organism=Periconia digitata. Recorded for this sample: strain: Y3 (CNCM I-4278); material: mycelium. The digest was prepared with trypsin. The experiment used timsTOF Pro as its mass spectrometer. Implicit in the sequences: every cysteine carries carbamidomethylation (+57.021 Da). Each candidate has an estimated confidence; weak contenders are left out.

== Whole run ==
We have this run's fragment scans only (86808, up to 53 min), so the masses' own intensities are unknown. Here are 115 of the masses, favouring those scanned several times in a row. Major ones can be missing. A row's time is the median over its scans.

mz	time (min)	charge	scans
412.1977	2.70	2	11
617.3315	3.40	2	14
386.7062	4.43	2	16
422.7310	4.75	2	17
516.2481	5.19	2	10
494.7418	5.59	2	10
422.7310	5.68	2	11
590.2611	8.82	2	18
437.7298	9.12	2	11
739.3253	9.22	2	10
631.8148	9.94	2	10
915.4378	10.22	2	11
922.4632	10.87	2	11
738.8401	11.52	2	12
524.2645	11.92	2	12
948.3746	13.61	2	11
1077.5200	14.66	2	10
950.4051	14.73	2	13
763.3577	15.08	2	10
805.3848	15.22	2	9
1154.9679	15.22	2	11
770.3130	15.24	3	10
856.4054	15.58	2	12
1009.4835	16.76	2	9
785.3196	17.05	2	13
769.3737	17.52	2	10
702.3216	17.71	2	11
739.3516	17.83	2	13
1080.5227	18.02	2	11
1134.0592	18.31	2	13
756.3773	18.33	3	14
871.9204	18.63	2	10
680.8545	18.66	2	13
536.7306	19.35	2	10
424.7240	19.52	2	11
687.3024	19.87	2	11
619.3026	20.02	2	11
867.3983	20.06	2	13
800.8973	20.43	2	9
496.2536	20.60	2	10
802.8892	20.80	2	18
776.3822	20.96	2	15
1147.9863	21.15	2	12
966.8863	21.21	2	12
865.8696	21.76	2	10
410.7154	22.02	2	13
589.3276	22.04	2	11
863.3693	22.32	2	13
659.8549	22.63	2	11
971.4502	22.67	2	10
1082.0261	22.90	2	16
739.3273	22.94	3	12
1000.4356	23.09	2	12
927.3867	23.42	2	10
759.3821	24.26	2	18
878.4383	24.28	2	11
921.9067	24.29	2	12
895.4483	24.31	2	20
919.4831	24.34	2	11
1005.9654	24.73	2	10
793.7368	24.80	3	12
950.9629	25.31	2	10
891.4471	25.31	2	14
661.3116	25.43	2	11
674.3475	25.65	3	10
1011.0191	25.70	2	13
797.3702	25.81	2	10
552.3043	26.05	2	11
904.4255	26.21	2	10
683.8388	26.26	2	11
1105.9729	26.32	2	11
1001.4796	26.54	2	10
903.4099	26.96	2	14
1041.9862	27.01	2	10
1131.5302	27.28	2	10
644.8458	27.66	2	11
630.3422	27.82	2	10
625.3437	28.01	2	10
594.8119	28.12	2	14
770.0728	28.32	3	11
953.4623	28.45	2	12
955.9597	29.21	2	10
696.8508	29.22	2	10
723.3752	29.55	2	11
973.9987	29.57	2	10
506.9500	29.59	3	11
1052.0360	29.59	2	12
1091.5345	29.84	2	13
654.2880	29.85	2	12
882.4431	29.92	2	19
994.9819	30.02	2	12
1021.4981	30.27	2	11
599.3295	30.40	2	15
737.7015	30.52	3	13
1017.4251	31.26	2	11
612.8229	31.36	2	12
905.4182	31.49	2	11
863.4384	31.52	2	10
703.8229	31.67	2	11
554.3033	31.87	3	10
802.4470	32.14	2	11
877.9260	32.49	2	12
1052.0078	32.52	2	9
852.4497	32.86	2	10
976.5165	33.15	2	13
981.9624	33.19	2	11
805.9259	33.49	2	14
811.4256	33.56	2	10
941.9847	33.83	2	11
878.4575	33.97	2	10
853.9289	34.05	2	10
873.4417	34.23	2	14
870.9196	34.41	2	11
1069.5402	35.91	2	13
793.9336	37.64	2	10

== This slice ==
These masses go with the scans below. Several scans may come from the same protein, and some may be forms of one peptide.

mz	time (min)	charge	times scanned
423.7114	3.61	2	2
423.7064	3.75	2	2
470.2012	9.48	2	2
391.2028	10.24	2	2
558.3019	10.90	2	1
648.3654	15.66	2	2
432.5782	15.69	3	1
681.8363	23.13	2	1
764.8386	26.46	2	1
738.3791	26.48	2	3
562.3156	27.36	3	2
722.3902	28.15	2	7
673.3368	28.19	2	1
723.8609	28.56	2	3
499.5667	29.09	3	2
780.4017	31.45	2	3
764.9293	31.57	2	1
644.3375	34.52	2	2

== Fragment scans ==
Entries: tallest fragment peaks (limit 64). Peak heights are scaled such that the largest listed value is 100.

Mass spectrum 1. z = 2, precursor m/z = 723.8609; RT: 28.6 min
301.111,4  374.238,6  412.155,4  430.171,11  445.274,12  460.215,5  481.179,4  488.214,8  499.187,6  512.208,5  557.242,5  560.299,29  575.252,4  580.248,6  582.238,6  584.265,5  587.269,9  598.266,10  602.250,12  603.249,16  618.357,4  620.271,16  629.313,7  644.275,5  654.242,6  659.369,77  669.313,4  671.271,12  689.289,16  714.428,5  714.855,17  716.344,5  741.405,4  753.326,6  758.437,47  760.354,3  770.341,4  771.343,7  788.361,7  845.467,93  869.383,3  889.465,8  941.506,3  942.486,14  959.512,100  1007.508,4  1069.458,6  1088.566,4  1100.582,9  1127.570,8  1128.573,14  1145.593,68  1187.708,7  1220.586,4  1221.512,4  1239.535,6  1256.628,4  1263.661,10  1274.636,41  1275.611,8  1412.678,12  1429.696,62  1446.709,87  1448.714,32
Candidate peptides: {"TAEWNSVVDANLK": "99%"}
Marked peaks:
301.111,4(internal-DAN)  374.238,6(y3)  412.155,4(unknown)  430.171,11(internal-EWN)  445.274,12(y4)  460.215,5(a4)  481.179,4(unknown)  488.214,8(b4)  499.187,6(unknown)  512.208,5(unknown)  557.242,5(unknown)  560.299,29(y5)  575.252,4(unknown)  580.248,6(unknown)  582.238,6(unknown)  584.265,5(unknown)  587.269,9(unknown)  598.266,10(unknown)  602.250,12(b5)  603.249,16(unknown)  618.357,4(unknown)  620.271,16(unknown)  629.313,7(y11-NH3^2)  644.275,5(unknown)  654.242,6(unknown)  659.369,77(y6)  669.313,4(unknown)  671.271,12(b6-H2O)  689.289,16(b6)  714.428,5(unknown)  714.855,17(p-H2O^2)  716.344,5(unknown)  741.405,4(y7-NH3)  753.326,6(unknown)  758.437,47(y7)  760.354,3(a7)  770.341,4(b7-H2O)  771.343,7(unknown)  788.361,7(b7)  845.467,93(y8)  869.383,3(unknown)  889.465,8(unknown)  941.506,3(y9-H2O)  942.486,14(y9-NH3)  959.512,100(y9)  1007.508,4(unknown)  1069.458,6(unknown)  1088.566,4(unknown)  1100.582,9(unknown)  1127.570,8(y10-H2O)  1128.573,14(y10-NH3)  1145.593,68(y10)  1187.708,7(unknown)  1220.586,4(unknown)  1221.512,4(unknown)  1239.535,6(unknown)  1256.628,4(y11-H2O)  1263.661,10(unknown)  1274.636,41(y11)  1275.611,8(unknown)  1412.678,12(unknown)  1429.696,62(unknown)  1446.709,87(p)  1448.714,32(unknown)

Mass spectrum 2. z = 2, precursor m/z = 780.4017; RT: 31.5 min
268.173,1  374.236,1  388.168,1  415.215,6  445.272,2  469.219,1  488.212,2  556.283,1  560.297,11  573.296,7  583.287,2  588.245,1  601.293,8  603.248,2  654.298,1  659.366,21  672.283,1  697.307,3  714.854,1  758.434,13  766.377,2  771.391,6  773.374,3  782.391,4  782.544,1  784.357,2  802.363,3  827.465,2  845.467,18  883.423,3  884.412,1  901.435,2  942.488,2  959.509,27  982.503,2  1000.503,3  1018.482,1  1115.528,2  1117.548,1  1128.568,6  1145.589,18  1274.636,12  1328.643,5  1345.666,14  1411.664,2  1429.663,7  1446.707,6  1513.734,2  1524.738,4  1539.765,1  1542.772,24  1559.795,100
Compared with scan 1, the neutral mass is about 113.08 Da heavier. Shared peaks include that scan's y4, y5, y6, y7, y8, y9, y10 and y11. Moved by the same mass: that scan's b4 to 601.293 (b5 here), b6 to 802.363 (b7 here), b7 to 901.435 (b8 here).
Candidate peptides: {"LTAEWNSVVDANLK": "99%"}
Marked peaks:
268.173,1(unknown)  374.236,1(y3)  388.168,1(unknown)  415.215,6(b4)  445.272,2(y4)  469.219,1(unknown)  488.212,2(internal-TAEW)  556.283,1(unknown)  560.297,11(y5)  573.296,7(y10^2)  583.287,2(b5-H2O)  588.245,1(unknown)  601.293,8(b5)  603.248,2(unknown)  654.298,1(unknown)  659.366,21(y6)  672.283,1(unknown)  697.307,3(unknown)  714.854,1(y13-H2O^2)  758.434,13(y7)  766.377,2(unknown)  771.391,6(p-H2O^2)  773.374,3(unknown)  782.391,4(unknown)  782.544,1(unknown)  784.357,2(b7-H2O)  802.363,3(b7)  827.465,2(unknown)  845.467,18(y8)  883.423,3(b8-H2O)  884.412,1(b8-NH3)  901.435,2(b8)  942.488,2(y9-NH3)  959.509,27(y9)  982.503,2(unknown)  1000.503,3(b9)  1018.482,1(unknown)  1115.528,2(b10)  1117.548,1(unknown)  1128.568,6(y10-NH3)  1145.589,18(y10)  1274.636,12(y11)  1328.643,5(y12-NH3)  1345.666,14(y12)  1411.664,2(unknown)  1429.663,7(unknown)  1446.707,6(y13)  1513.734,2(unknown)  1524.738,4(unknown)  1539.765,1(unknown)  1542.772,24(unknown)  1559.795,100(p)

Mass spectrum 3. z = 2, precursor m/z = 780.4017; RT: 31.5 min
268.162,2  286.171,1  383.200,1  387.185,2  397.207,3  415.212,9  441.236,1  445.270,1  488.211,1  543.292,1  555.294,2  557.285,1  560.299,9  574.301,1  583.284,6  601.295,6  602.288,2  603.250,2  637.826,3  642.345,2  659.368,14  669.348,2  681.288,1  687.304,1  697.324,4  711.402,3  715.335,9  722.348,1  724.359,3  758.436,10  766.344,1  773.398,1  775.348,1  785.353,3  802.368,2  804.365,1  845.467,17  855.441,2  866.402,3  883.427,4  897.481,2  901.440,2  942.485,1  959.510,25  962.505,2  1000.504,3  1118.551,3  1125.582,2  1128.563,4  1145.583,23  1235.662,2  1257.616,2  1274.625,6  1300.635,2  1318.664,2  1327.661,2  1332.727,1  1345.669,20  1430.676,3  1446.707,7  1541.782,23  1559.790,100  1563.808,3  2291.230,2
Same precursor as scan 2 and at about the same time. Recurring here: scan 2's y6, y7, y8, y9, y10, y11, y12 and y13.
Candidate peptides: {"LTAEWNSVVDANLK": "99%"}
Marked peaks:
268.162,2(b3-H2O)  286.171,1(b3)  383.200,1(unknown)  387.185,2(unknown)  397.207,3(b4-H2O)  415.212,9(b4)  441.236,1(unknown)  445.270,1(y4)  488.211,1(internal-TAEW)  543.292,1(unknown)  555.294,2(unknown)  557.285,1(unknown)  560.299,9(y5)  574.301,1(unknown)  583.284,6(b5-H2O)  601.295,6(b5)  602.288,2(unknown)  603.250,2(unknown)  637.826,3(y11^2)  642.345,2(y6-NH3)  659.368,14(y6)  669.348,2(unknown)  681.288,1(unknown)  687.304,1(unknown)  697.324,4(b6-H2O)  711.402,3(unknown)  715.335,9(b6)  722.348,1(unknown)  724.359,3(unknown)  758.436,10(y7)  766.344,1(unknown)  773.398,1(unknown)  775.348,1(unknown)  785.353,3(b7-NH3)  802.368,2(b7)  804.365,1(unknown)  845.467,17(y8)  855.441,2(unknown)  866.402,3(unknown)  883.427,4(b8-H2O)  897.481,2(unknown)  901.440,2(b8)  942.485,1(y9-NH3)  959.510,25(y9)  962.505,2(unknown)  1000.504,3(b9)  1118.551,3(unknown)  1125.582,2(unknown)  1128.563,4(y10-NH3)  1145.583,23(y10)  1235.662,2(unknown)  1257.616,2(y11-NH3)  1274.625,6(y11)  1300.635,2(unknown)  1318.664,2(unknown)  1327.661,2(y12-H2O)  1332.727,1(unknown)  1345.669,20(y12)  1430.676,3(unknown)  1446.707,7(y13)  1541.782,23(unknown)  1559.790,100(p)  1563.808,3(unknown)  2291.230,2(unknown)

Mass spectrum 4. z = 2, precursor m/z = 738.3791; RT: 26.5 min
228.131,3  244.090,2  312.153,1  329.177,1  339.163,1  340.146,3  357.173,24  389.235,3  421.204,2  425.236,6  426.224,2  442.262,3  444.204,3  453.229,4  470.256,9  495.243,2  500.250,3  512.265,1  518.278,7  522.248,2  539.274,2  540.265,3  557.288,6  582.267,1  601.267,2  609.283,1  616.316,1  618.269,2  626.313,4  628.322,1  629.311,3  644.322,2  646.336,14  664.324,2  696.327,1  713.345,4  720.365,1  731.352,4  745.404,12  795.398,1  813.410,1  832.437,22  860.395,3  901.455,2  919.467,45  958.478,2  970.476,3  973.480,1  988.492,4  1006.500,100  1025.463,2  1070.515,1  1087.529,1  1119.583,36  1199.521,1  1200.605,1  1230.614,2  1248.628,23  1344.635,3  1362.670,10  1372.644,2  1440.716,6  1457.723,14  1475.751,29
Candidate peptides: {"LNELSSSVQELEK": "99%"}
Marked peaks:
228.131,3(b2)  244.090,2(internal-NE)  312.153,1(unknown)  329.177,1(a3)  339.163,1(b3-H2O)  340.146,3(b3-NH3)  357.173,24(b3)  389.235,3(y3)  421.204,2(unknown)  425.236,6(unknown)  426.224,2(unknown)  442.262,3(a4)  444.204,3(internal-NELS)  453.229,4(b4-NH3)  470.256,9(b4)  495.243,2(y9-NH3^2)  500.250,3(unknown)  512.265,1(unknown)  518.278,7(y4)  522.248,2(unknown)  539.274,2(b5-H2O)  540.265,3(b5-NH3)  557.288,6(b5)  582.267,1(unknown)  601.267,2(unknown)  609.283,1(unknown)  616.316,1(unknown)  618.269,2(unknown)  626.313,4(b6-H2O)  628.322,1(y5-H2O)  629.311,3(y5-NH3)  644.322,2(b6)  646.336,14(y5)  664.324,2(unknown)  696.327,1(unknown)  713.345,4(b7-H2O)  720.365,1(unknown)  731.352,4(b7)  745.404,12(y6)  795.398,1(unknown)  813.410,1(unknown)  832.437,22(y7)  860.395,3(unknown)  901.455,2(y8-H2O)  919.467,45(y8)  958.478,2(b9)  970.476,3(unknown)  973.480,1(unknown)  988.492,4(y9-H2O)  1006.500,100(y9)  1025.463,2(unknown)  1070.515,1(unknown)  1087.529,1(b10)  1119.583,36(y10)  1199.521,1(unknown)  1200.605,1(b11)  1230.614,2(y11-H2O)  1248.628,23(y11)  1344.635,3(unknown)  1362.670,10(y12)  1372.644,2(unknown)  1440.716,6(unknown)  1457.723,14(unknown)  1475.751,29(p)

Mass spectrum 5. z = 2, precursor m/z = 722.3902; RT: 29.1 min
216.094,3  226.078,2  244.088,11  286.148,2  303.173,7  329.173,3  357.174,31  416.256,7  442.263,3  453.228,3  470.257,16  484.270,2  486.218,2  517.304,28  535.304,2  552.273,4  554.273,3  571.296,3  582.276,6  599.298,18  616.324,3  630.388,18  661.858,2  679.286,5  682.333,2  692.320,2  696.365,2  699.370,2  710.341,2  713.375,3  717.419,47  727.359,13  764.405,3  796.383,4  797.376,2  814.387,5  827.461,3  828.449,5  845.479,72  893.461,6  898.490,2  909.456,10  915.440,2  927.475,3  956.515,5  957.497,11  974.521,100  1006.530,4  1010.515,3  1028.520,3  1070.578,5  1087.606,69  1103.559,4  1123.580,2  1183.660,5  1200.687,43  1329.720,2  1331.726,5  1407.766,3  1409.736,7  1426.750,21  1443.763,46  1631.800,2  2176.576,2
Candidate peptides: {"NELLEQSITLQR": "99%"}
Marked peaks:
216.094,3(a2)  226.078,2(b2-H2O)  244.088,11(b2)  286.148,2(y2-NH3)  303.173,7(y2)  329.173,3(a3)  357.174,31(b3)  416.256,7(y3)  442.263,3(a4)  453.228,3(b4-NH3)  470.257,16(b4)  484.270,2(internal-LLEQ)  486.218,2(unknown)  517.304,28(y4)  535.304,2(y9-H2O^2)  552.273,4(unknown)  554.273,3(unknown)  571.296,3(unknown)  582.276,6(b5-NH3)  599.298,18(b5)  616.324,3(unknown)  630.388,18(y5)  661.858,2(unknown)  679.286,5(unknown)  682.333,2(unknown)  692.320,2(unknown)  696.365,2(unknown)  699.370,2(unknown)  710.341,2(b6-NH3)  713.375,3(p-H2O^2)  717.419,47(y6)  727.359,13(b6)  764.405,3(unknown)  796.383,4(b7-H2O)  797.376,2(unknown)  814.387,5(b7)  827.461,3(y7-H2O)  828.449,5(y7-NH3)  845.479,72(y7)  893.461,6(unknown)  898.490,2(unknown)  909.456,10(b8-H2O)  915.440,2(unknown)  927.475,3(b8)  956.515,5(y8-H2O)  957.497,11(y8-NH3)  974.521,100(y8)  1006.530,4(unknown)  1010.515,3(b9-H2O)  1028.520,3(b9)  1070.578,5(y9-NH3)  1087.606,69(y9)  1103.559,4(unknown)  1123.580,2(b10-H2O)  1183.660,5(y10-NH3)  1200.687,43(y10)  1329.720,2(y11)  1331.726,5(unknown)  1407.766,3(unknown)  1409.736,7(unknown)  1426.750,21(unknown)  1443.763,46(p)  1631.800,2(unknown)  2176.576,2(unknown)

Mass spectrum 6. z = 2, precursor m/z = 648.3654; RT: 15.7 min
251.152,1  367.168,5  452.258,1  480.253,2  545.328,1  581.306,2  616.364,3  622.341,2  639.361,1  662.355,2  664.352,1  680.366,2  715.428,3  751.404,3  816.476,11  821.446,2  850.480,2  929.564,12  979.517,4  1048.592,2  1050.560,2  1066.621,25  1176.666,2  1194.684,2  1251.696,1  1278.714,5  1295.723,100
Candidate peptides: {"TQHLTVAVEAVK": "99%"}
Marked peaks:
251.152,1(unknown)  367.168,5(b3)  452.258,1(a4)  480.253,2(b4)  545.328,1(y5)  581.306,2(b5)  616.364,3(y6)  622.341,2(unknown)  639.361,1(p-H2O^2)  662.355,2(b6-H2O)  664.352,1(unknown)  680.366,2(b6)  715.428,3(y7)  751.404,3(b7)  816.476,11(y8)  821.446,2(unknown)  850.480,2(b8)  929.564,12(y9)  979.517,4(b9)  1048.592,2(unknown)  1050.560,2(b10)  1066.621,25(y10)  1176.666,2(y11-H2O)  1194.684,2(y11)  1251.696,1(unknown)  1278.714,5(unknown)  1295.723,100(p)

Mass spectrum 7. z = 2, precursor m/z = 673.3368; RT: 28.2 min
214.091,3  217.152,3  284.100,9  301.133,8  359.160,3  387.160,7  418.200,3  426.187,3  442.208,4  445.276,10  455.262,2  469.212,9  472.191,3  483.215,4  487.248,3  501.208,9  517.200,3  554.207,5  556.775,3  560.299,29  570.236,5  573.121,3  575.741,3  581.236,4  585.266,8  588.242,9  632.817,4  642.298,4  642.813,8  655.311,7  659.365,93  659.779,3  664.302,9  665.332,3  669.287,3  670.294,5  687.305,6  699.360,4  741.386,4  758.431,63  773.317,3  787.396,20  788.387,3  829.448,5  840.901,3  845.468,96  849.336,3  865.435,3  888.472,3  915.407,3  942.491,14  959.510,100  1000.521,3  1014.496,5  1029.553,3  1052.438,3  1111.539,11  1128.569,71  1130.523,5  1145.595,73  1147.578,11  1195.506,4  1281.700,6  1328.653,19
Against scan 1, this peptide measures about 101.05 Da lighter. Shared peaks include that scan's y4, y5, y6, y7, y8, y9 and y10. Shifted by that mass: that scan's b4 to 387.160 (b3 here), b5 to 501.208 (b4 here), b6 to 588.242 (b5 here), b7 to 687.305 (b6 here).
Candidate peptides: {"AEWNSVVDANLK": "99%"}
Marked peaks:
214.091,3(unknown)  217.152,3(unknown)  284.100,9(unknown)  301.133,8(unknown)  359.160,3(unknown)  387.160,7(b3)  418.200,3(unknown)  426.187,3(unknown)  442.208,4(unknown)  445.276,10(y4)  455.262,2(unknown)  469.212,9(unknown)  472.191,3(unknown)  483.215,4(unknown)  487.248,3(unknown)  501.208,9(b4)  517.200,3(internal-EWNS)  554.207,5(unknown)  556.775,3(unknown)  560.299,29(y5)  570.236,5(b5-H2O)  573.121,3(unknown)  575.741,3(unknown)  581.236,4(unknown)  585.266,8(unknown)  588.242,9(b5)  632.817,4(unknown)  642.298,4(unknown)  642.813,8(unknown)  655.311,7(unknown)  659.365,93(y6)  659.779,3(unknown)  664.302,9(unknown)  665.332,3(unknown)  669.287,3(b6-H2O)  670.294,5(b6-NH3)  687.305,6(b6)  699.360,4(unknown)  741.386,4(unknown)  758.431,63(y7)  773.317,3(unknown)  787.396,20(unknown)  788.387,3(unknown)  829.448,5(unknown)  840.901,3(unknown)  845.468,96(y8)  849.336,3(unknown)  865.435,3(unknown)  888.472,3(unknown)  915.407,3(unknown)  942.491,14(y9-NH3)  959.510,100(y9)  1000.521,3(unknown)  1014.496,5(unknown)  1029.553,3(unknown)  1052.438,3(unknown)  1111.539,11(unknown)  1128.569,71(y10-NH3)  1130.523,5(unknown)  1145.595,73(y10)  1147.578,11(unknown)  1195.506,4(unknown)  1281.700,6(unknown)  1328.653,19(unknown)

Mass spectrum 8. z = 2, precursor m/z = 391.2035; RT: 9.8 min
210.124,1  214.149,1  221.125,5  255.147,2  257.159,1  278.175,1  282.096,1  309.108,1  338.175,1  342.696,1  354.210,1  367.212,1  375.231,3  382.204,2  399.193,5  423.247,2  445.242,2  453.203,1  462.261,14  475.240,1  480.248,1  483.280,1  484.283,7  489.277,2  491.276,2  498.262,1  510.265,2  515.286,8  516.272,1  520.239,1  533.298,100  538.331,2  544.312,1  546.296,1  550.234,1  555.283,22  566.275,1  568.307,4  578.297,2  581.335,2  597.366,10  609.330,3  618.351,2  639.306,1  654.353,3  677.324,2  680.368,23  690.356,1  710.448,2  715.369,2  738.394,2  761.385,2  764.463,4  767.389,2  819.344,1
Candidate peptides: {"TFASTVR": "55%"}
Marked peaks:
210.124,1(unknown)  214.149,1(unknown)  221.125,5(a2)  255.147,2(unknown)  257.159,1(y2-NH3)  278.175,1(unknown)  282.096,1(unknown)  309.108,1(unknown)  338.175,1(unknown)  342.696,1(unknown)  354.210,1(unknown)  367.212,1(unknown)  375.231,3(y3)  382.204,2(p-H2O^2)  399.193,5(unknown)  423.247,2(unknown)  445.242,2(y4-NH3)  453.203,1(unknown)  462.261,14(y4)  475.240,1(unknown)  480.248,1(unknown)  483.280,1(unknown)  484.283,7(unknown)  489.277,2(unknown)  491.276,2(unknown)  498.262,1(unknown)  510.265,2(unknown)  515.286,8(y5-H2O)  516.272,1(y5-NH3)  520.239,1(unknown)  533.298,100(y5)  538.331,2(unknown)  544.312,1(unknown)  546.296,1(unknown)  550.234,1(unknown)  555.283,22(unknown)  566.275,1(unknown)  568.307,4(unknown)  578.297,2(unknown)  581.335,2(unknown)  597.366,10(unknown)  609.330,3(unknown)  618.351,2(unknown)  639.306,1(unknown)  654.353,3(unknown)  677.324,2(unknown)  680.368,23(y6)  690.356,1(unknown)  710.448,2(unknown)  715.369,2(unknown)  738.394,2(unknown)  761.385,2(unknown)  764.463,4(unknown)  767.389,2(unknown)  819.344,1(unknown)

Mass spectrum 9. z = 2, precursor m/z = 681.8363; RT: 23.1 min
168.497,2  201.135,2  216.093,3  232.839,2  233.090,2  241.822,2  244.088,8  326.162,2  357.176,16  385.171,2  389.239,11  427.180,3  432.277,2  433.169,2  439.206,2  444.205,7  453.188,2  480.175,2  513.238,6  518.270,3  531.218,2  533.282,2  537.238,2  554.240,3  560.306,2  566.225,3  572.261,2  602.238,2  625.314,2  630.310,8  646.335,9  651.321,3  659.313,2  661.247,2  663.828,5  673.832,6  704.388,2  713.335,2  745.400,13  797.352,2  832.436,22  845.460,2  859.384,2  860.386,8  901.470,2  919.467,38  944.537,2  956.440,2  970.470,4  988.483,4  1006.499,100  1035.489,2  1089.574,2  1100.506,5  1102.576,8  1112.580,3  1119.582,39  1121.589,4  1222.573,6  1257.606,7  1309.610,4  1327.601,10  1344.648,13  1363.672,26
Relative to scan 4, the neutral mass is about 113.09 Da lighter. The peaks in common include scan 4's y3, y4, y5, y6, y7, y8, y9 and y10. Shifted by that mass: that scan's b3 to 244.088 (b2 here), b4 to 357.176 (b3 here), b5 to 444.205 (b4 here).
Candidate peptides: {"NELSSSVQELEK": "99%"}
Marked peaks:
168.497,2(unknown)  201.135,2(unknown)  216.093,3(a2)  232.839,2(unknown)  233.090,2(unknown)  241.822,2(unknown)  244.088,8(b2)  326.162,2(unknown)  357.176,16(b3)  385.171,2(unknown)  389.239,11(y3)  427.180,3(b4-NH3)  432.277,2(unknown)  433.169,2(unknown)  439.206,2(unknown)  444.205,7(b4)  453.188,2(unknown)  480.175,2(unknown)  513.238,6(unknown)  518.270,3(y4)  531.218,2(unknown)  533.282,2(unknown)  537.238,2(unknown)  554.240,3(unknown)  560.306,2(unknown)  566.225,3(unknown)  572.261,2(unknown)  602.238,2(unknown)  625.314,2(unknown)  630.310,8(unknown)  646.335,9(y5)  651.321,3(unknown)  659.313,2(unknown)  661.247,2(unknown)  663.828,5(unknown)  673.832,6(unknown)  704.388,2(unknown)  713.335,2(unknown)  745.400,13(y6)  797.352,2(unknown)  832.436,22(y7)  845.460,2(unknown)  859.384,2(unknown)  860.386,8(unknown)  901.470,2(y8-H2O)  919.467,38(y8)  944.537,2(unknown)  956.440,2(b9-H2O)  970.470,4(unknown)  988.483,4(y9-H2O)  1006.499,100(y9)  1035.489,2(unknown)  1089.574,2(unknown)  1100.506,5(unknown)  1102.576,8(unknown)  1112.580,3(unknown)  1119.582,39(y10)  1121.589,4(unknown)  1222.573,6(unknown)  1257.606,7(unknown)  1309.610,4(unknown)  1327.601,10(unknown)  1344.648,13(unknown)  1363.672,26(unknown)

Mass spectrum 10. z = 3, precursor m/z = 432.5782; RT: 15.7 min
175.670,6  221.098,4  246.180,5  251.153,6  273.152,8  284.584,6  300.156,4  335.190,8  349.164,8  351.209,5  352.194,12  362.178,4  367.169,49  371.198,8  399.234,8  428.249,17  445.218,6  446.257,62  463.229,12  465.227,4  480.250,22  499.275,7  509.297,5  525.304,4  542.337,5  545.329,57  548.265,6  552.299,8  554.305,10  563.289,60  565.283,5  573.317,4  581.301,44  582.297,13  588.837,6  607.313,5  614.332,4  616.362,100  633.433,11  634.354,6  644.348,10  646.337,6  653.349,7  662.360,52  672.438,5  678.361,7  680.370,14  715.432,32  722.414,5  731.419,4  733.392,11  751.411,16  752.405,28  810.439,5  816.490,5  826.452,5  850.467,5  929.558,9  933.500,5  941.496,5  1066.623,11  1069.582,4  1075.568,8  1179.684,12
The same neutral mass as scan 6, in a different charge state and at about the same time. Recurring here: scan 6's b7, b8, y5, y6, y7, y8, y9 and y10.
Candidate peptides: {"TQHLTVAVEAVK": "99%"}
Marked peaks:
175.670,6(unknown)  221.098,4(unknown)  246.180,5(y2)  251.153,6(unknown)  273.152,8(unknown)  284.584,6(unknown)  300.156,4(internal-AVE)  335.190,8(unknown)  349.164,8(b3-H2O)  351.209,5(unknown)  352.194,12(internal-HLT)  362.178,4(unknown)  367.169,49(b3)  371.198,8(unknown)  399.234,8(unknown)  428.249,17(y4-H2O)  445.218,6(unknown)  446.257,62(y4)  463.229,12(b4-NH3)  465.227,4(unknown)  480.250,22(b4)  499.275,7(unknown)  509.297,5(unknown)  525.304,4(y10-NH3^2)  542.337,5(unknown)  545.329,57(y5)  548.265,6(unknown)  552.299,8(unknown)  554.305,10(unknown)  563.289,60(b5-H2O)  565.283,5(unknown)  573.317,4(unknown)  581.301,44(b5)  582.297,13(unknown)  588.837,6(y11-H2O^2)  607.313,5(unknown)  614.332,4(unknown)  616.362,100(y6)  633.433,11(unknown)  634.354,6(unknown)  644.348,10(unknown)  646.337,6(unknown)  653.349,7(unknown)  662.360,52(b6-H2O)  672.438,5(unknown)  678.361,7(unknown)  680.370,14(b6)  715.432,32(y7)  722.414,5(unknown)  731.419,4(unknown)  733.392,11(b7-H2O)  751.411,16(b7)  752.405,28(unknown)  810.439,5(unknown)  816.490,5(y8)  826.452,5(unknown)  850.467,5(b8)  929.558,9(y9)  933.500,5(unknown)  941.496,5(unknown)  1066.623,11(y10)  1069.582,4(unknown)  1075.568,8(unknown)  1179.684,12(unknown)

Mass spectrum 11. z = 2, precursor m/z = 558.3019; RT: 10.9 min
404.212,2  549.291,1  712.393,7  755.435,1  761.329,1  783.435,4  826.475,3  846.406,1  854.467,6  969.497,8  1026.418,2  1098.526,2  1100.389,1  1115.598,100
Candidate peptides: {"LRAELEAADK": "99%"}
Marked peaks:
404.212,2(y4)  549.291,1(p-H2O^2)  712.393,7(b6)  755.435,1(a7)  761.329,1(unknown)  783.435,4(b7)  826.475,3(a8)  846.406,1(y8)  854.467,6(b8)  969.497,8(b9)  1026.418,2(unknown)  1098.526,2(unknown)  1100.389,1(unknown)  1115.598,100(p)

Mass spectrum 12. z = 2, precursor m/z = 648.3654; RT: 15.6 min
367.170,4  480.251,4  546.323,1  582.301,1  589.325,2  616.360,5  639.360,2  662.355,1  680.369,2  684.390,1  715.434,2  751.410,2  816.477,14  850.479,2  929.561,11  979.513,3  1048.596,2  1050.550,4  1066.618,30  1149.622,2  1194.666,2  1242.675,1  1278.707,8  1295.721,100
The same precursor as scan 6 and at about the same time. The peaks in common include that scan's b9, b10, y6, y7, y8, y9, y10 and y11.
Candidate peptides: {"TQHLTVAVEAVK": "99%"}
Marked peaks:
367.170,4(b3)  480.251,4(b4)  546.323,1(unknown)  582.301,1(unknown)  589.325,2(y11-NH3^2)  616.360,5(y6)  639.360,2(p-H2O^2)  662.355,1(b6-H2O)  680.369,2(b6)  684.390,1(unknown)  715.434,2(y7)  751.410,2(b7)  816.477,14(y8)  850.479,2(b8)  929.561,11(y9)  979.513,3(b9)  1048.596,2(y10-H2O)  1050.550,4(b10)  1066.618,30(y10)  1149.622,2(b11)  1194.666,2(y11)  1242.675,1(unknown)  1278.707,8(unknown)  1295.721,100(p)

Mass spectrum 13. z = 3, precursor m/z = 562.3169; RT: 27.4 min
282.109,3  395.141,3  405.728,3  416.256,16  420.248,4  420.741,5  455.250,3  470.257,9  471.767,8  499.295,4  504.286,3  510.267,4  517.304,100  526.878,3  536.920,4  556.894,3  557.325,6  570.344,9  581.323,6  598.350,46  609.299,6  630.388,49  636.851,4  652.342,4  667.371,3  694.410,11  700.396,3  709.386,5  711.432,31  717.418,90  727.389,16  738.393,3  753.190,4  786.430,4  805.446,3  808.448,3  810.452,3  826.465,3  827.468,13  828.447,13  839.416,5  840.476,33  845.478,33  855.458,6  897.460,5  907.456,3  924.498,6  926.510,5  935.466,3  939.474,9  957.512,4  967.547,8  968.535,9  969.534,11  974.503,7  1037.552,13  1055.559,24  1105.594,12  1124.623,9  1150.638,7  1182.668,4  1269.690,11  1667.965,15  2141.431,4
Compared with scan 5, this peptide measures about 241.16 Da heavier. Shared peaks include scan 5's y3, y4, y5, y6 and y7. Shifted by that mass: scan 5's b3 to 598.350 (b5 here), b4 to 711.432 (b6 here), b5 to 840.476 (b7 here), b6 to 968.535 (b8 here), b7 to 1055.559 (b9 here).
Candidate peptides: {"LKNELLEQSITLQR": "99%"}
Marked peaks:
282.109,3(unknown)  395.141,3(unknown)  405.728,3(unknown)  416.256,16(y3)  420.248,4(unknown)  420.741,5(b7^2)  455.250,3(unknown)  470.257,9(internal-NELL)  471.767,8(unknown)  499.295,4(y4-H2O)  504.286,3(unknown)  510.267,4(unknown)  517.304,100(y4)  526.878,3(unknown)  536.920,4(unknown)  556.894,3(unknown)  557.325,6(unknown)  570.344,9(unknown)  581.323,6(b5-NH3)  598.350,46(b5)  609.299,6(unknown)  630.388,49(y5)  636.851,4(unknown)  652.342,4(unknown)  667.371,3(unknown)  694.410,11(b6-NH3)  700.396,3(y6-NH3)  709.386,5(unknown)  711.432,31(b6)  717.418,90(y6)  727.389,16(unknown)  738.393,3(unknown)  753.190,4(unknown)  786.430,4(y13^2)  805.446,3(unknown)  808.448,3(unknown)  810.452,3(unknown)  826.465,3(unknown)  827.468,13(y7-H2O)  828.447,13(y7-NH3)  839.416,5(unknown)  840.476,33(b7)  845.478,33(y7)  855.458,6(unknown)  897.460,5(unknown)  907.456,3(unknown)  924.498,6(unknown)  926.510,5(unknown)  935.466,3(unknown)  939.474,9(unknown)  957.512,4(unknown)  967.547,8(unknown)  968.535,9(b8)  969.534,11(unknown)  974.503,7(unknown)  1037.552,13(b9-H2O)  1055.559,24(b9)  1105.594,12(unknown)  1124.623,9(unknown)  1150.638,7(b10-H2O)  1182.668,4(y10-H2O)  1269.690,11(b11)  1667.965,15(unknown)  2141.431,4(unknown)

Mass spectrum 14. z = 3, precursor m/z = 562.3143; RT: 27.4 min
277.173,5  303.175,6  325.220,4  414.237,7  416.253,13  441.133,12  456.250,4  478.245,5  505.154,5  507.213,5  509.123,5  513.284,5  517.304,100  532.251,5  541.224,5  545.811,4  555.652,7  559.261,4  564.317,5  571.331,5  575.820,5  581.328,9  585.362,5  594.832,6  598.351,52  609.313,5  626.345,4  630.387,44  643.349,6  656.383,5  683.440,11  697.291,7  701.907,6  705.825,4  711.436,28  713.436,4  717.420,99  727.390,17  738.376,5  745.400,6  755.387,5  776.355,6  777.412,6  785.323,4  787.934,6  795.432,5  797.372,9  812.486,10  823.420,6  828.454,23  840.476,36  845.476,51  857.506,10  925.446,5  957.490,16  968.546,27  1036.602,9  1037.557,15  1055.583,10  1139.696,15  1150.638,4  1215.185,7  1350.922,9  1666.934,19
Same precursor as scan 13 and at about the same time. Shared peaks include scan 13's b5, b6, b7, y3, y4, y5, y6 and y7.
Candidate peptides: {"LKNELLEQSITLQR": "99%"}
Marked peaks:
277.173,5(unknown)  303.175,6(y2)  325.220,4(unknown)  414.237,7(y7-H2O^2)  416.253,13(y3)  441.133,12(unknown)  456.250,4(unknown)  478.245,5(unknown)  505.154,5(unknown)  507.213,5(unknown)  509.123,5(unknown)  513.284,5(unknown)  517.304,100(y4)  532.251,5(unknown)  541.224,5(unknown)  545.811,4(unknown)  555.652,7(unknown)  559.261,4(unknown)  564.317,5(unknown)  571.331,5(unknown)  575.820,5(b10-H2O^2)  581.328,9(b5-NH3)  585.362,5(unknown)  594.832,6(unknown)  598.351,52(b5)  609.313,5(unknown)  626.345,4(b11-H2O^2)  630.387,44(y5)  643.349,6(unknown)  656.383,5(unknown)  683.440,11(a6)  697.291,7(unknown)  701.907,6(unknown)  705.825,4(unknown)  711.436,28(b6)  713.436,4(unknown)  717.420,99(y6)  727.390,17(unknown)  738.376,5(unknown)  745.400,6(unknown)  755.387,5(unknown)  776.355,6(unknown)  777.412,6(unknown)  785.323,4(unknown)  787.934,6(unknown)  795.432,5(unknown)  797.372,9(unknown)  812.486,10(a7)  823.420,6(unknown)  828.454,23(y7-NH3)  840.476,36(b7)  845.476,51(y7)  857.506,10(unknown)  925.446,5(unknown)  957.490,16(y8-NH3)  968.546,27(unknown)  1036.602,9(unknown)  1037.557,15(b9-H2O)  1055.583,10(unknown)  1139.696,15(unknown)  1150.638,4(b10-H2O)  1215.185,7(unknown)  1350.922,9(unknown)  1666.934,19(unknown)

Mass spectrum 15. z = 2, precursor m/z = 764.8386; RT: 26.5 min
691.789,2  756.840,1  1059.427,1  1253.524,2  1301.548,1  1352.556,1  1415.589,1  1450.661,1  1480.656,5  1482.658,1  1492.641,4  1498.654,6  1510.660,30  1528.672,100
Candidate peptides: {"LNELSSSVQELEK and an iron(III) ion in place of three protons (+52.911 Da), position not fixed by the fragments": "40%"}
Marked peaks:
691.789,2(unknown)  756.840,1(unknown)  1059.427,1(y9)  1253.524,2(b11)  1301.548,1(y11)  1352.556,1(unknown)  1415.589,1(y12)  1450.661,1(unknown)  1480.656,5(unknown)  1482.658,1(unknown)  1492.641,4(unknown)  1498.654,6(unknown)  1510.660,30(unknown)  1528.672,100(p)

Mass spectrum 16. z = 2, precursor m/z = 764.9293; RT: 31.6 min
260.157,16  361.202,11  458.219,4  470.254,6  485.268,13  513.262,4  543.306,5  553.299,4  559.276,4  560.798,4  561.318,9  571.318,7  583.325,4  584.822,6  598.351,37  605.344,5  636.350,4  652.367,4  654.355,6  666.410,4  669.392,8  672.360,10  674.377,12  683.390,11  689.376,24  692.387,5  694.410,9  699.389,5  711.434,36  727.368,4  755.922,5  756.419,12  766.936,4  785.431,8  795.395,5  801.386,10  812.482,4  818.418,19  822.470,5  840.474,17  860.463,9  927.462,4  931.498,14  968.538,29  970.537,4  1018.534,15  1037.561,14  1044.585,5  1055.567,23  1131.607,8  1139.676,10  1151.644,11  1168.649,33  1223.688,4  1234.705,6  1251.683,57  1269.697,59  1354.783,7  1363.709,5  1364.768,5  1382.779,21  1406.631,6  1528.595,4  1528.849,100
Against scan 14, the neutral mass is about 156.08 Da lighter. Shared peaks include that scan's b5, b6 and b7.
Candidate peptides: {"LKNELLEQSITLQ": "99%"}
Marked peaks:
260.157,16(y2)  361.202,11(y3)  458.219,4(internal-LEQS)  470.254,6(internal-NELL)  485.268,13(b4)  513.262,4(unknown)  543.306,5(y5-H2O)  553.299,4(unknown)  559.276,4(unknown)  560.798,4(unknown)  561.318,9(y5)  571.318,7(unknown)  583.325,4(unknown)  584.822,6(b10^2)  598.351,37(b5)  605.344,5(unknown)  636.350,4(unknown)  652.367,4(unknown)  654.355,6(unknown)  666.410,4(unknown)  669.392,8(unknown)  672.360,10(unknown)  674.377,12(unknown)  683.390,11(unknown)  689.376,24(y6)  692.387,5(unknown)  694.410,9(b6-NH3)  699.389,5(unknown)  711.434,36(b6)  727.368,4(unknown)  755.922,5(p-H2O^2)  756.419,12(p-NH3^2)  766.936,4(unknown)  785.431,8(unknown)  795.395,5(unknown)  801.386,10(y7-NH3)  812.482,4(a7)  818.418,19(y7)  822.470,5(b7-H2O)  840.474,17(b7)  860.463,9(unknown)  927.462,4(unknown)  931.498,14(y8)  968.538,29(b8)  970.537,4(unknown)  1018.534,15(unknown)  1037.561,14(b9-H2O)  1044.585,5(y9)  1055.567,23(b9)  1131.607,8(unknown)  1139.676,10(unknown)  1151.644,11(unknown)  1168.649,33(b10)  1223.688,4(unknown)  1234.705,6(unknown)  1251.683,57(b11-H2O)  1269.697,59(b11)  1354.783,7(a12)  1363.709,5(unknown)  1364.768,5(b12-H2O)  1382.779,21(b12)  1406.631,6(unknown)  1528.595,4(unknown)  1528.849,100(p)

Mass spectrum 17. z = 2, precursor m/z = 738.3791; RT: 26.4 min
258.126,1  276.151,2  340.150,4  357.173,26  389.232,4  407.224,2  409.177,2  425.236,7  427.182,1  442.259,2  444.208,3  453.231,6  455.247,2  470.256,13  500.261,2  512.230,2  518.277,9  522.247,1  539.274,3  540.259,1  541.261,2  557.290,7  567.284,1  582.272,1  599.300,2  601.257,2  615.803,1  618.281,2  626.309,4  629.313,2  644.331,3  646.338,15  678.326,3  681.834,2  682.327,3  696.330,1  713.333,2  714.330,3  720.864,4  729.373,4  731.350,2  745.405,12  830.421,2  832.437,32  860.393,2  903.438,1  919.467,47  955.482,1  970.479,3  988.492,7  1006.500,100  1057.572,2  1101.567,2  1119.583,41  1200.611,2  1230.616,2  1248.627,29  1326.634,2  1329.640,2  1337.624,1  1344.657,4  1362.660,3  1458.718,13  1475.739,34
Same precursor as scan 4 and at about the same time. Recurring here: scan 4's y5, y6, y7, y8, y9, y10, y11 and y12.
Candidate peptides: {"LNELSSSVQELEK": "99%"}
Marked peaks:
258.126,1(unknown)  276.151,2(y2)  340.150,4(b3-NH3)  357.173,26(b3)  389.232,4(y3)  407.224,2(unknown)  409.177,2(unknown)  425.236,7(unknown)  427.182,1(unknown)  442.259,2(unknown)  444.208,3(internal-NELS)  453.231,6(b4-NH3)  455.247,2(unknown)  470.256,13(b4)  500.261,2(y4-H2O)  512.230,2(unknown)  518.277,9(y4)  522.247,1(unknown)  539.274,3(b5-H2O)  540.259,1(b5-NH3)  541.261,2(unknown)  557.290,7(b5)  567.284,1(unknown)  582.272,1(unknown)  599.300,2(unknown)  601.257,2(unknown)  615.803,1(y11-H2O^2)  618.281,2(unknown)  626.309,4(b6-H2O)  629.313,2(y5-NH3)  644.331,3(b6)  646.338,15(y5)  678.326,3(unknown)  681.834,2(y12^2)  682.327,3(unknown)  696.330,1(unknown)  713.333,2(b7-H2O)  714.330,3(b7-NH3)  720.864,4(unknown)  729.373,4(p-H2O^2)  731.350,2(b7)  745.405,12(y6)  830.421,2(b8)  832.437,32(y7)  860.393,2(unknown)  903.438,1(unknown)  919.467,47(y8)  955.482,1(unknown)  970.479,3(unknown)  988.492,7(y9-H2O)  1006.500,100(y9)  1057.572,2(unknown)  1101.567,2(y10-H2O)  1119.583,41(y10)  1200.611,2(b11)  1230.616,2(y11-H2O)  1248.627,29(y11)  1326.634,2(unknown)  1329.640,2(b12)  1337.624,1(unknown)  1344.657,4(y12-H2O)  1362.660,3(y12)  1458.718,13(unknown)  1475.739,34(unknown)

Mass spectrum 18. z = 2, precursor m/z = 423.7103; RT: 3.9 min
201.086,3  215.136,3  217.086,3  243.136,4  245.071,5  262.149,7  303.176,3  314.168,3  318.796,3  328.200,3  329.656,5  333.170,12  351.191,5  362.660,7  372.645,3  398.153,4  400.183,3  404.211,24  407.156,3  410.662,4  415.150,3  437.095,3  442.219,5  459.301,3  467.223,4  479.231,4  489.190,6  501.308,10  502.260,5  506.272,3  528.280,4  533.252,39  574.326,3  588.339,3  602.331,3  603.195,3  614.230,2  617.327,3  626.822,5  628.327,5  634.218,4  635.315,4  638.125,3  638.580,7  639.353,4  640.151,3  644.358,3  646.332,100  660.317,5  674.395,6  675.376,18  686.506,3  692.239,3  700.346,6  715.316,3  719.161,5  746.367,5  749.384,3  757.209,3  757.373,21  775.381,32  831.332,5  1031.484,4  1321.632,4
Candidate peptides: {"AELEAADK": "70%"}
Marked peaks:
201.086,3(b2)  215.136,3(unknown)  217.086,3(unknown)  243.136,4(unknown)  245.071,5(unknown)  262.149,7(unknown)  303.176,3(unknown)  314.168,3(b3)  318.796,3(unknown)  328.200,3(unknown)  329.656,5(unknown)  333.170,12(y3)  351.191,5(unknown)  362.660,7(unknown)  372.645,3(unknown)  398.153,4(unknown)  400.183,3(unknown)  404.211,24(y4)  407.156,3(unknown)  410.662,4(unknown)  415.150,3(unknown)  437.095,3(unknown)  442.219,5(unknown)  459.301,3(unknown)  467.223,4(unknown)  479.231,4(unknown)  489.190,6(unknown)  501.308,10(unknown)  502.260,5(unknown)  506.272,3(unknown)  528.280,4(unknown)  533.252,39(y5)  574.326,3(unknown)  588.339,3(unknown)  602.331,3(unknown)  603.195,3(unknown)  614.230,2(unknown)  617.327,3(unknown)  626.822,5(unknown)  628.327,5(y6-H2O)  634.218,4(unknown)  635.315,4(unknown)  638.125,3(unknown)  638.580,7(unknown)  639.353,4(unknown)  640.151,3(unknown)  644.358,3(unknown)  646.332,100(y6)  660.317,5(unknown)  674.395,6(unknown)  675.376,18(unknown)  686.506,3(unknown)  692.239,3(unknown)  700.346,6(unknown)  715.316,3(unknown)  719.161,5(unknown)  746.367,5(unknown)  749.384,3(unknown)  757.209,3(unknown)  757.373,21(y7-H2O)  775.381,32(y7)  831.332,5(unknown)  1031.484,4(unknown)  1321.632,4(unknown)

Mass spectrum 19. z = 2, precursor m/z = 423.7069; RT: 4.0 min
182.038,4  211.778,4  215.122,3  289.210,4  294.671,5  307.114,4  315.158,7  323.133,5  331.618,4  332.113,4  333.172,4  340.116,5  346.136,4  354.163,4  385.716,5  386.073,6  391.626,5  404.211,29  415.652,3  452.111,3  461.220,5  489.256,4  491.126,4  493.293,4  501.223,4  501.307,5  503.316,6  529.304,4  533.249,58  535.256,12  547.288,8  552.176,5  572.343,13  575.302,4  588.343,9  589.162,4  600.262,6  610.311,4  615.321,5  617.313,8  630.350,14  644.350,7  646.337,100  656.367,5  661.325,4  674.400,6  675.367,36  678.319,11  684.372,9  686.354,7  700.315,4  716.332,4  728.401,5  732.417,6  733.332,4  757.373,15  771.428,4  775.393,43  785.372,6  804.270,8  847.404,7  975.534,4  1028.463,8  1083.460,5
Candidate peptides: {"AELEAADK": "85%"}
Marked peaks:
182.038,4(unknown)  211.778,4(unknown)  215.122,3(unknown)  289.210,4(unknown)  294.671,5(unknown)  307.114,4(unknown)  315.158,7(y6-NH3^2)  323.133,5(unknown)  331.618,4(unknown)  332.113,4(unknown)  333.172,4(y3)  340.116,5(unknown)  346.136,4(unknown)  354.163,4(unknown)  385.716,5(unknown)  386.073,6(unknown)  391.626,5(unknown)  404.211,29(y4)  415.652,3(unknown)  452.111,3(unknown)  461.220,5(unknown)  489.256,4(unknown)  491.126,4(unknown)  493.293,4(unknown)  501.223,4(unknown)  501.307,5(unknown)  503.316,6(unknown)  529.304,4(unknown)  533.249,58(y5)  535.256,12(unknown)  547.288,8(unknown)  552.176,5(unknown)  572.343,13(unknown)  575.302,4(unknown)  588.343,9(unknown)  589.162,4(unknown)  600.262,6(unknown)  610.311,4(unknown)  615.321,5(unknown)  617.313,8(unknown)  630.350,14(unknown)  644.350,7(unknown)  646.337,100(y6)  656.367,5(unknown)  661.325,4(unknown)  674.400,6(unknown)  675.367,36(unknown)  678.319,11(unknown)  684.372,9(unknown)  686.354,7(unknown)  700.315,4(b7)  716.332,4(unknown)  728.401,5(unknown)  732.417,6(unknown)  733.332,4(unknown)  757.373,15(y7-H2O)  771.428,4(unknown)  775.393,43(y7)  785.372,6(unknown)  804.270,8(unknown)  847.404,7(unknown)  975.534,4(unknown)  1028.463,8(unknown)  1083.460,5(unknown)

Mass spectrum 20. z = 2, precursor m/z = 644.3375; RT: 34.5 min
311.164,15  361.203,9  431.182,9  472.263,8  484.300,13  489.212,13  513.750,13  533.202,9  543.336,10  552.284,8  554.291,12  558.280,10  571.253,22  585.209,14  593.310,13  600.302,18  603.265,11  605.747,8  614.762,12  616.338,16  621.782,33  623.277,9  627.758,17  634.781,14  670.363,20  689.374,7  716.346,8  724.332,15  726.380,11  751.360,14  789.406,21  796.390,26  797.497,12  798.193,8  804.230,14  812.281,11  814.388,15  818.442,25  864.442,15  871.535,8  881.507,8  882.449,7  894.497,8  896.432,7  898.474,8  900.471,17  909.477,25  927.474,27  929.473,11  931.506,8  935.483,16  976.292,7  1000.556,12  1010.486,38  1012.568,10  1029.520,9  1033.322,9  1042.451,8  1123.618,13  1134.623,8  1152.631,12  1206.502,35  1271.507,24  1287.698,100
Compared with scan 5, the neutral mass is about 156.11 Da lighter. Shared peaks include that scan's b7 and b8. Shifted by that mass: scan 5's y4 to 361.203 (y3 here), y7 to 689.374 (y6 here), y9 to 931.506 (y8 here).
Candidate peptides: {"NELLEQSITLQ": "50%"}
Marked peaks:
311.164,15(unknown)  361.203,9(y3)  431.182,9(unknown)  472.263,8(unknown)  484.300,13(unknown)  489.212,13(unknown)  513.750,13(unknown)  533.202,9(unknown)  543.336,10(unknown)  552.284,8(unknown)  554.291,12(unknown)  558.280,10(unknown)  571.253,22(unknown)  585.209,14(unknown)  593.310,13(unknown)  600.302,18(unknown)  603.265,11(unknown)  605.747,8(unknown)  614.762,12(unknown)  616.338,16(unknown)  621.782,33(unknown)  623.277,9(unknown)  627.758,17(unknown)  634.781,14(unknown)  670.363,20(unknown)  689.374,7(y6)  716.346,8(unknown)  724.332,15(unknown)  726.380,11(unknown)  751.360,14(unknown)  789.406,21(unknown)  796.390,26(b7-H2O)  797.497,12(unknown)  798.193,8(unknown)  804.230,14(unknown)  812.281,11(unknown)  814.388,15(b7)  818.442,25(unknown)  864.442,15(unknown)  871.535,8(unknown)  881.507,8(unknown)  882.449,7(unknown)  894.497,8(unknown)  896.432,7(unknown)  898.474,8(unknown)  900.471,17(unknown)  909.477,25(b8-H2O)  927.474,27(b8)  929.473,11(unknown)  931.506,8(y8)  935.483,16(unknown)  976.292,7(unknown)  1000.556,12(unknown)  1010.486,38(unknown)  1012.568,10(unknown)  1029.520,9(unknown)  1033.322,9(unknown)  1042.451,8(unknown)  1123.618,13(unknown)  1134.623,8(unknown)  1152.631,12(unknown)  1206.502,35(unknown)  1271.507,24(unknown)  1287.698,100(unknown)

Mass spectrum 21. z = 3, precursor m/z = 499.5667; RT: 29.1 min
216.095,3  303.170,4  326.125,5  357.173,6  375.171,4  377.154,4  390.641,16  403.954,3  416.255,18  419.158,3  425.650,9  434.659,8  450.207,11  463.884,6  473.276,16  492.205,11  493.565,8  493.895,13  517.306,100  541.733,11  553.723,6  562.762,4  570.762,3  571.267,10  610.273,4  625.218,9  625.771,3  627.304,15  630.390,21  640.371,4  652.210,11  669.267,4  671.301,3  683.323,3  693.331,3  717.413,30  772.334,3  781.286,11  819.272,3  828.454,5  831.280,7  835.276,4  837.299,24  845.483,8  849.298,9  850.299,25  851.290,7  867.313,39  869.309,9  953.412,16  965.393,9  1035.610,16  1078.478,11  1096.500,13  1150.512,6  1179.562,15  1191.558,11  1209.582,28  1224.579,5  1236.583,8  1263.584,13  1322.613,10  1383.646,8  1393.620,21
Against scan 5, this peptide measures about 52.91 Da heavier. Recurring here: that scan's b3, y2, y3, y4, y5, y6 and y7. Shifted by that mass: that scan's b5 to 652.210, b7 to 867.313.
Candidate peptides: {"NELLEQSITLQR with an iron(III) ion in place of three protons (+52.911 Da); the site is not settled": "90%"}
Marked peaks:
216.095,3(a2)  303.170,4(y2)  326.125,5(unknown)  357.173,6(b3)  375.171,4(unknown)  377.154,4(unknown)  390.641,16(unknown)  403.954,3(unknown)  416.255,18(y3)  419.158,3(unknown)  425.650,9(unknown)  434.659,8(unknown)  450.207,11(unknown)  463.884,6(unknown)  473.276,16(unknown)  492.205,11(unknown)  493.565,8(p-H2O^3)  493.895,13(p-NH3^3)  517.306,100(y4)  541.733,11(unknown)  553.723,6(unknown)  562.762,4(unknown)  570.762,3(y9^2)  571.267,10(unknown)  610.273,4(unknown)  625.218,9(unknown)  625.771,3(unknown)  627.304,15(y10^2)  630.390,21(y5)  640.371,4(unknown)  652.210,11(b5)  669.267,4(unknown)  671.301,3(unknown)  683.323,3(y11-NH3^2)  693.331,3(unknown)  717.413,30(y6)  772.334,3(unknown)  781.286,11(unknown)  819.272,3(unknown)  828.454,5(y7-NH3)  831.280,7(unknown)  835.276,4(unknown)  837.299,24(unknown)  845.483,8(y7)  849.298,9(b7-H2O)  850.299,25(unknown)  851.290,7(unknown)  867.313,39(b7)  869.309,9(unknown)  953.412,16(unknown)  965.393,9(unknown)  1035.610,16(unknown)  1078.478,11(unknown)  1096.500,13(unknown)  1150.512,6(unknown)  1179.562,15(unknown)  1191.558,11(unknown)  1209.582,28(unknown)  1224.579,5(unknown)  1236.583,8(y10-NH3)  1263.584,13(unknown)  1322.613,10(unknown)  1383.646,8(unknown)  1393.620,21(unknown)

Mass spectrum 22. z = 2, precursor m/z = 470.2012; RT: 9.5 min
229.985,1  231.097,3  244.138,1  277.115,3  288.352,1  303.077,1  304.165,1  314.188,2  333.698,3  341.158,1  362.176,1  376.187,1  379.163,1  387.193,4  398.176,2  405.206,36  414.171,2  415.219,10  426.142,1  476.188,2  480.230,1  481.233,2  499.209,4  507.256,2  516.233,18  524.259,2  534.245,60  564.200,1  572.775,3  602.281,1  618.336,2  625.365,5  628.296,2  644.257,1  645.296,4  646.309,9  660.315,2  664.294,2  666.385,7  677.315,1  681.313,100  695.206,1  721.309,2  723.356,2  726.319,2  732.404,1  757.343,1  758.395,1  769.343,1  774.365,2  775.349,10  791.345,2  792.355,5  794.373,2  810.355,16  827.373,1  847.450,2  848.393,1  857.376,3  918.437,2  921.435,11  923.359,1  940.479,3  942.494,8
Candidate peptides: {"EEFETER": "95%"}
Marked peaks:
229.985,1(unknown)  231.097,3(a2)  244.138,1(unknown)  277.115,3(internal-EF)  288.352,1(unknown)  303.077,1(unknown)  304.165,1(unknown)  314.188,2(unknown)  333.698,3(unknown)  341.158,1(y5^2)  362.176,1(unknown)  376.187,1(unknown)  379.163,1(unknown)  387.193,4(y3-H2O)  398.176,2(unknown)  405.206,36(y3)  414.171,2(unknown)  415.219,10(unknown)  426.142,1(unknown)  476.188,2(unknown)  480.230,1(unknown)  481.233,2(unknown)  499.209,4(unknown)  507.256,2(unknown)  516.233,18(y4-H2O)  524.259,2(unknown)  534.245,60(y4)  564.200,1(unknown)  572.775,3(unknown)  602.281,1(unknown)  618.336,2(unknown)  625.365,5(unknown)  628.296,2(unknown)  644.257,1(unknown)  645.296,4(unknown)  646.309,9(unknown)  660.315,2(unknown)  664.294,2(y5-NH3)  666.385,7(unknown)  677.315,1(unknown)  681.313,100(y5)  695.206,1(unknown)  721.309,2(unknown)  723.356,2(unknown)  726.319,2(unknown)  732.404,1(unknown)  757.343,1(unknown)  758.395,1(unknown)  769.343,1(unknown)  774.365,2(unknown)  775.349,10(unknown)  791.345,2(unknown)  792.355,5(y6-H2O)  794.373,2(unknown)  810.355,16(y6)  827.373,1(unknown)  847.450,2(unknown)  848.393,1(unknown)  857.376,3(unknown)  918.437,2(unknown)  921.435,11(unknown)  923.359,1(unknown)  940.479,3(unknown)  942.494,8(unknown)

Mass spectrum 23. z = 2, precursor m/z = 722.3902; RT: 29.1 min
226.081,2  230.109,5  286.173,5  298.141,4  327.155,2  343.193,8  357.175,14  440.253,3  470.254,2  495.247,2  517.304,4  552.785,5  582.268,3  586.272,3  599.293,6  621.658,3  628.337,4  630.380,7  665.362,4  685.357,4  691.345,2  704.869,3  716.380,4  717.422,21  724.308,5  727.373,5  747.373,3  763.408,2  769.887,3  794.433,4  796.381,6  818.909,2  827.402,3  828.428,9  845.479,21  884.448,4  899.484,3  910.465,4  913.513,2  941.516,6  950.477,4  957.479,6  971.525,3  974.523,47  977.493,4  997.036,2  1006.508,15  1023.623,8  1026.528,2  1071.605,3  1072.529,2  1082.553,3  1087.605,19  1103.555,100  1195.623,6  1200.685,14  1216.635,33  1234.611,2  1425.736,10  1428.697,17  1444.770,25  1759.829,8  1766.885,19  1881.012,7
Same precursor as scan 5 and at about the same time. Recurring here: scan 5's b5, y4, y5, y6, y7, y8, y9 and y10.
Candidate peptides: {"NELLEQSITLQR": "99%"}
Marked peaks:
226.081,2(b2-H2O)  230.109,5(unknown)  286.173,5(unknown)  298.141,4(unknown)  327.155,2(unknown)  343.193,8(internal-TLQ)  357.175,14(b3)  440.253,3(unknown)  470.254,2(b4)  495.247,2(unknown)  517.304,4(y4)  552.785,5(unknown)  582.268,3(b5-NH3)  586.272,3(unknown)  599.293,6(b5)  621.658,3(unknown)  628.337,4(unknown)  630.380,7(y5)  665.362,4(y11^2)  685.357,4(unknown)  691.345,2(unknown)  704.869,3(unknown)  716.380,4(unknown)  717.422,21(y6)  724.308,5(unknown)  727.373,5(unknown)  747.373,3(unknown)  763.408,2(unknown)  769.887,3(unknown)  794.433,4(unknown)  796.381,6(b7-H2O)  818.909,2(unknown)  827.402,3(unknown)  828.428,9(unknown)  845.479,21(y7)  884.448,4(unknown)  899.484,3(unknown)  910.465,4(unknown)  913.513,2(unknown)  941.516,6(unknown)  950.477,4(unknown)  957.479,6(unknown)  971.525,3(unknown)  974.523,47(y8)  977.493,4(unknown)  997.036,2(unknown)  1006.508,15(unknown)  1023.623,8(unknown)  1026.528,2(unknown)  1071.605,3(unknown)  1072.529,2(unknown)  1082.553,3(unknown)  1087.605,19(y9)  1103.555,100(unknown)  1195.623,6(unknown)  1200.685,14(y10)  1216.635,33(unknown)  1234.611,2(unknown)  1425.736,10(unknown)  1428.697,17(unknown)  1444.770,25(unknown)  1759.829,8(unknown)  1766.885,19(unknown)  1881.012,7(unknown)
Probably co-isolated: TALLLDNTQLGPNSVHVSSAK, 3+, precursor 722.38. Ions: b3 286.173, y6 628.337, y11 1082.553, y17 1766.885

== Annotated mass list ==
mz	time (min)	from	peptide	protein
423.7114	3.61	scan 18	AELEAADK (uncertain)	MICOS complex subunit MIC60 (A0A9W4UI49), if the peptide is right
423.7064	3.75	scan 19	AELEAADK	MICOS complex subunit MIC60 (A0A9W4UI49)
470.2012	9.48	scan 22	EEFETER	MICOS complex subunit MIC60 (A0A9W4UI49)
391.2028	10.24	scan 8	TFASTVR (uncertain)	MICOS complex subunit MIC60 (A0A9W4UI49), if the peptide is right
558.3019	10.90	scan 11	LRAELEAADK	MICOS complex subunit MIC60 (A0A9W4UI49)
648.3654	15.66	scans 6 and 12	TQHLTVAVEAVK	MICOS complex subunit MIC60 (A0A9W4UI49)
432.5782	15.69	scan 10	TQHLTVAVEAVK	MICOS complex subunit MIC60 (A0A9W4UI49)
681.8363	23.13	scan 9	NELSSSVQELEK	MICOS complex subunit MIC60 (A0A9W4UI49)
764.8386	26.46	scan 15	LNELSSSVQELEK and an iron(III) ion in place of three protons (+52.911 Da), position not fixed by the fragments (only a guess)	MICOS complex subunit MIC60 (A0A9W4UI49), if the peptide is right
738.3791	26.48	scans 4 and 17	LNELSSSVQELEK	MICOS complex subunit MIC60 (A0A9W4UI49)
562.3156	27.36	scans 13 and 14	LKNELLEQSITLQR	MICOS complex subunit MIC60 (A0A9W4UI49)
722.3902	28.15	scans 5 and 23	NELLEQSITLQR	MICOS complex subunit MIC60 (A0A9W4UI49)
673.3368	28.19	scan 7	AEWNSVVDANLK	MICOS complex subunit MIC60 (A0A9W4UI49)
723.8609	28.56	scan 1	TAEWNSVVDANLK	MICOS complex subunit MIC60 (A0A9W4UI49)
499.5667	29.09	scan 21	NELLEQSITLQR and an iron(III) ion in place of three protons (+52.911 Da), position not fixed by the fragments	MICOS complex subunit MIC60 (A0A9W4UI49)
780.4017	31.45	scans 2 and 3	LTAEWNSVVDANLK	MICOS complex subunit MIC60 (A0A9W4UI49)
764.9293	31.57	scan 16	LKNELLEQSITLQ	MICOS complex subunit MIC60 (A0A9W4UI49)
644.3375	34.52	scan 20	NELLEQSITLQ (uncertain)	MICOS complex subunit MIC60 (A0A9W4UI49), if the peptide is right

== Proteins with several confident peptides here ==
- Scans 1, 2, 3, 4, 5, 6, 7, 9, 10, 11, 12, 13, 14, 16, 17, 19, 21, 22 and 23: 12 peptides of MICOS complex subunit MIC60 (PDIGIT_LOCUS9221, A0A9W4UI49). These scans cover residues 10-16, 27-36, 42-55 and 76-114 of its 279 residues. Scans 8, 15, 18 and 20 may belong here too.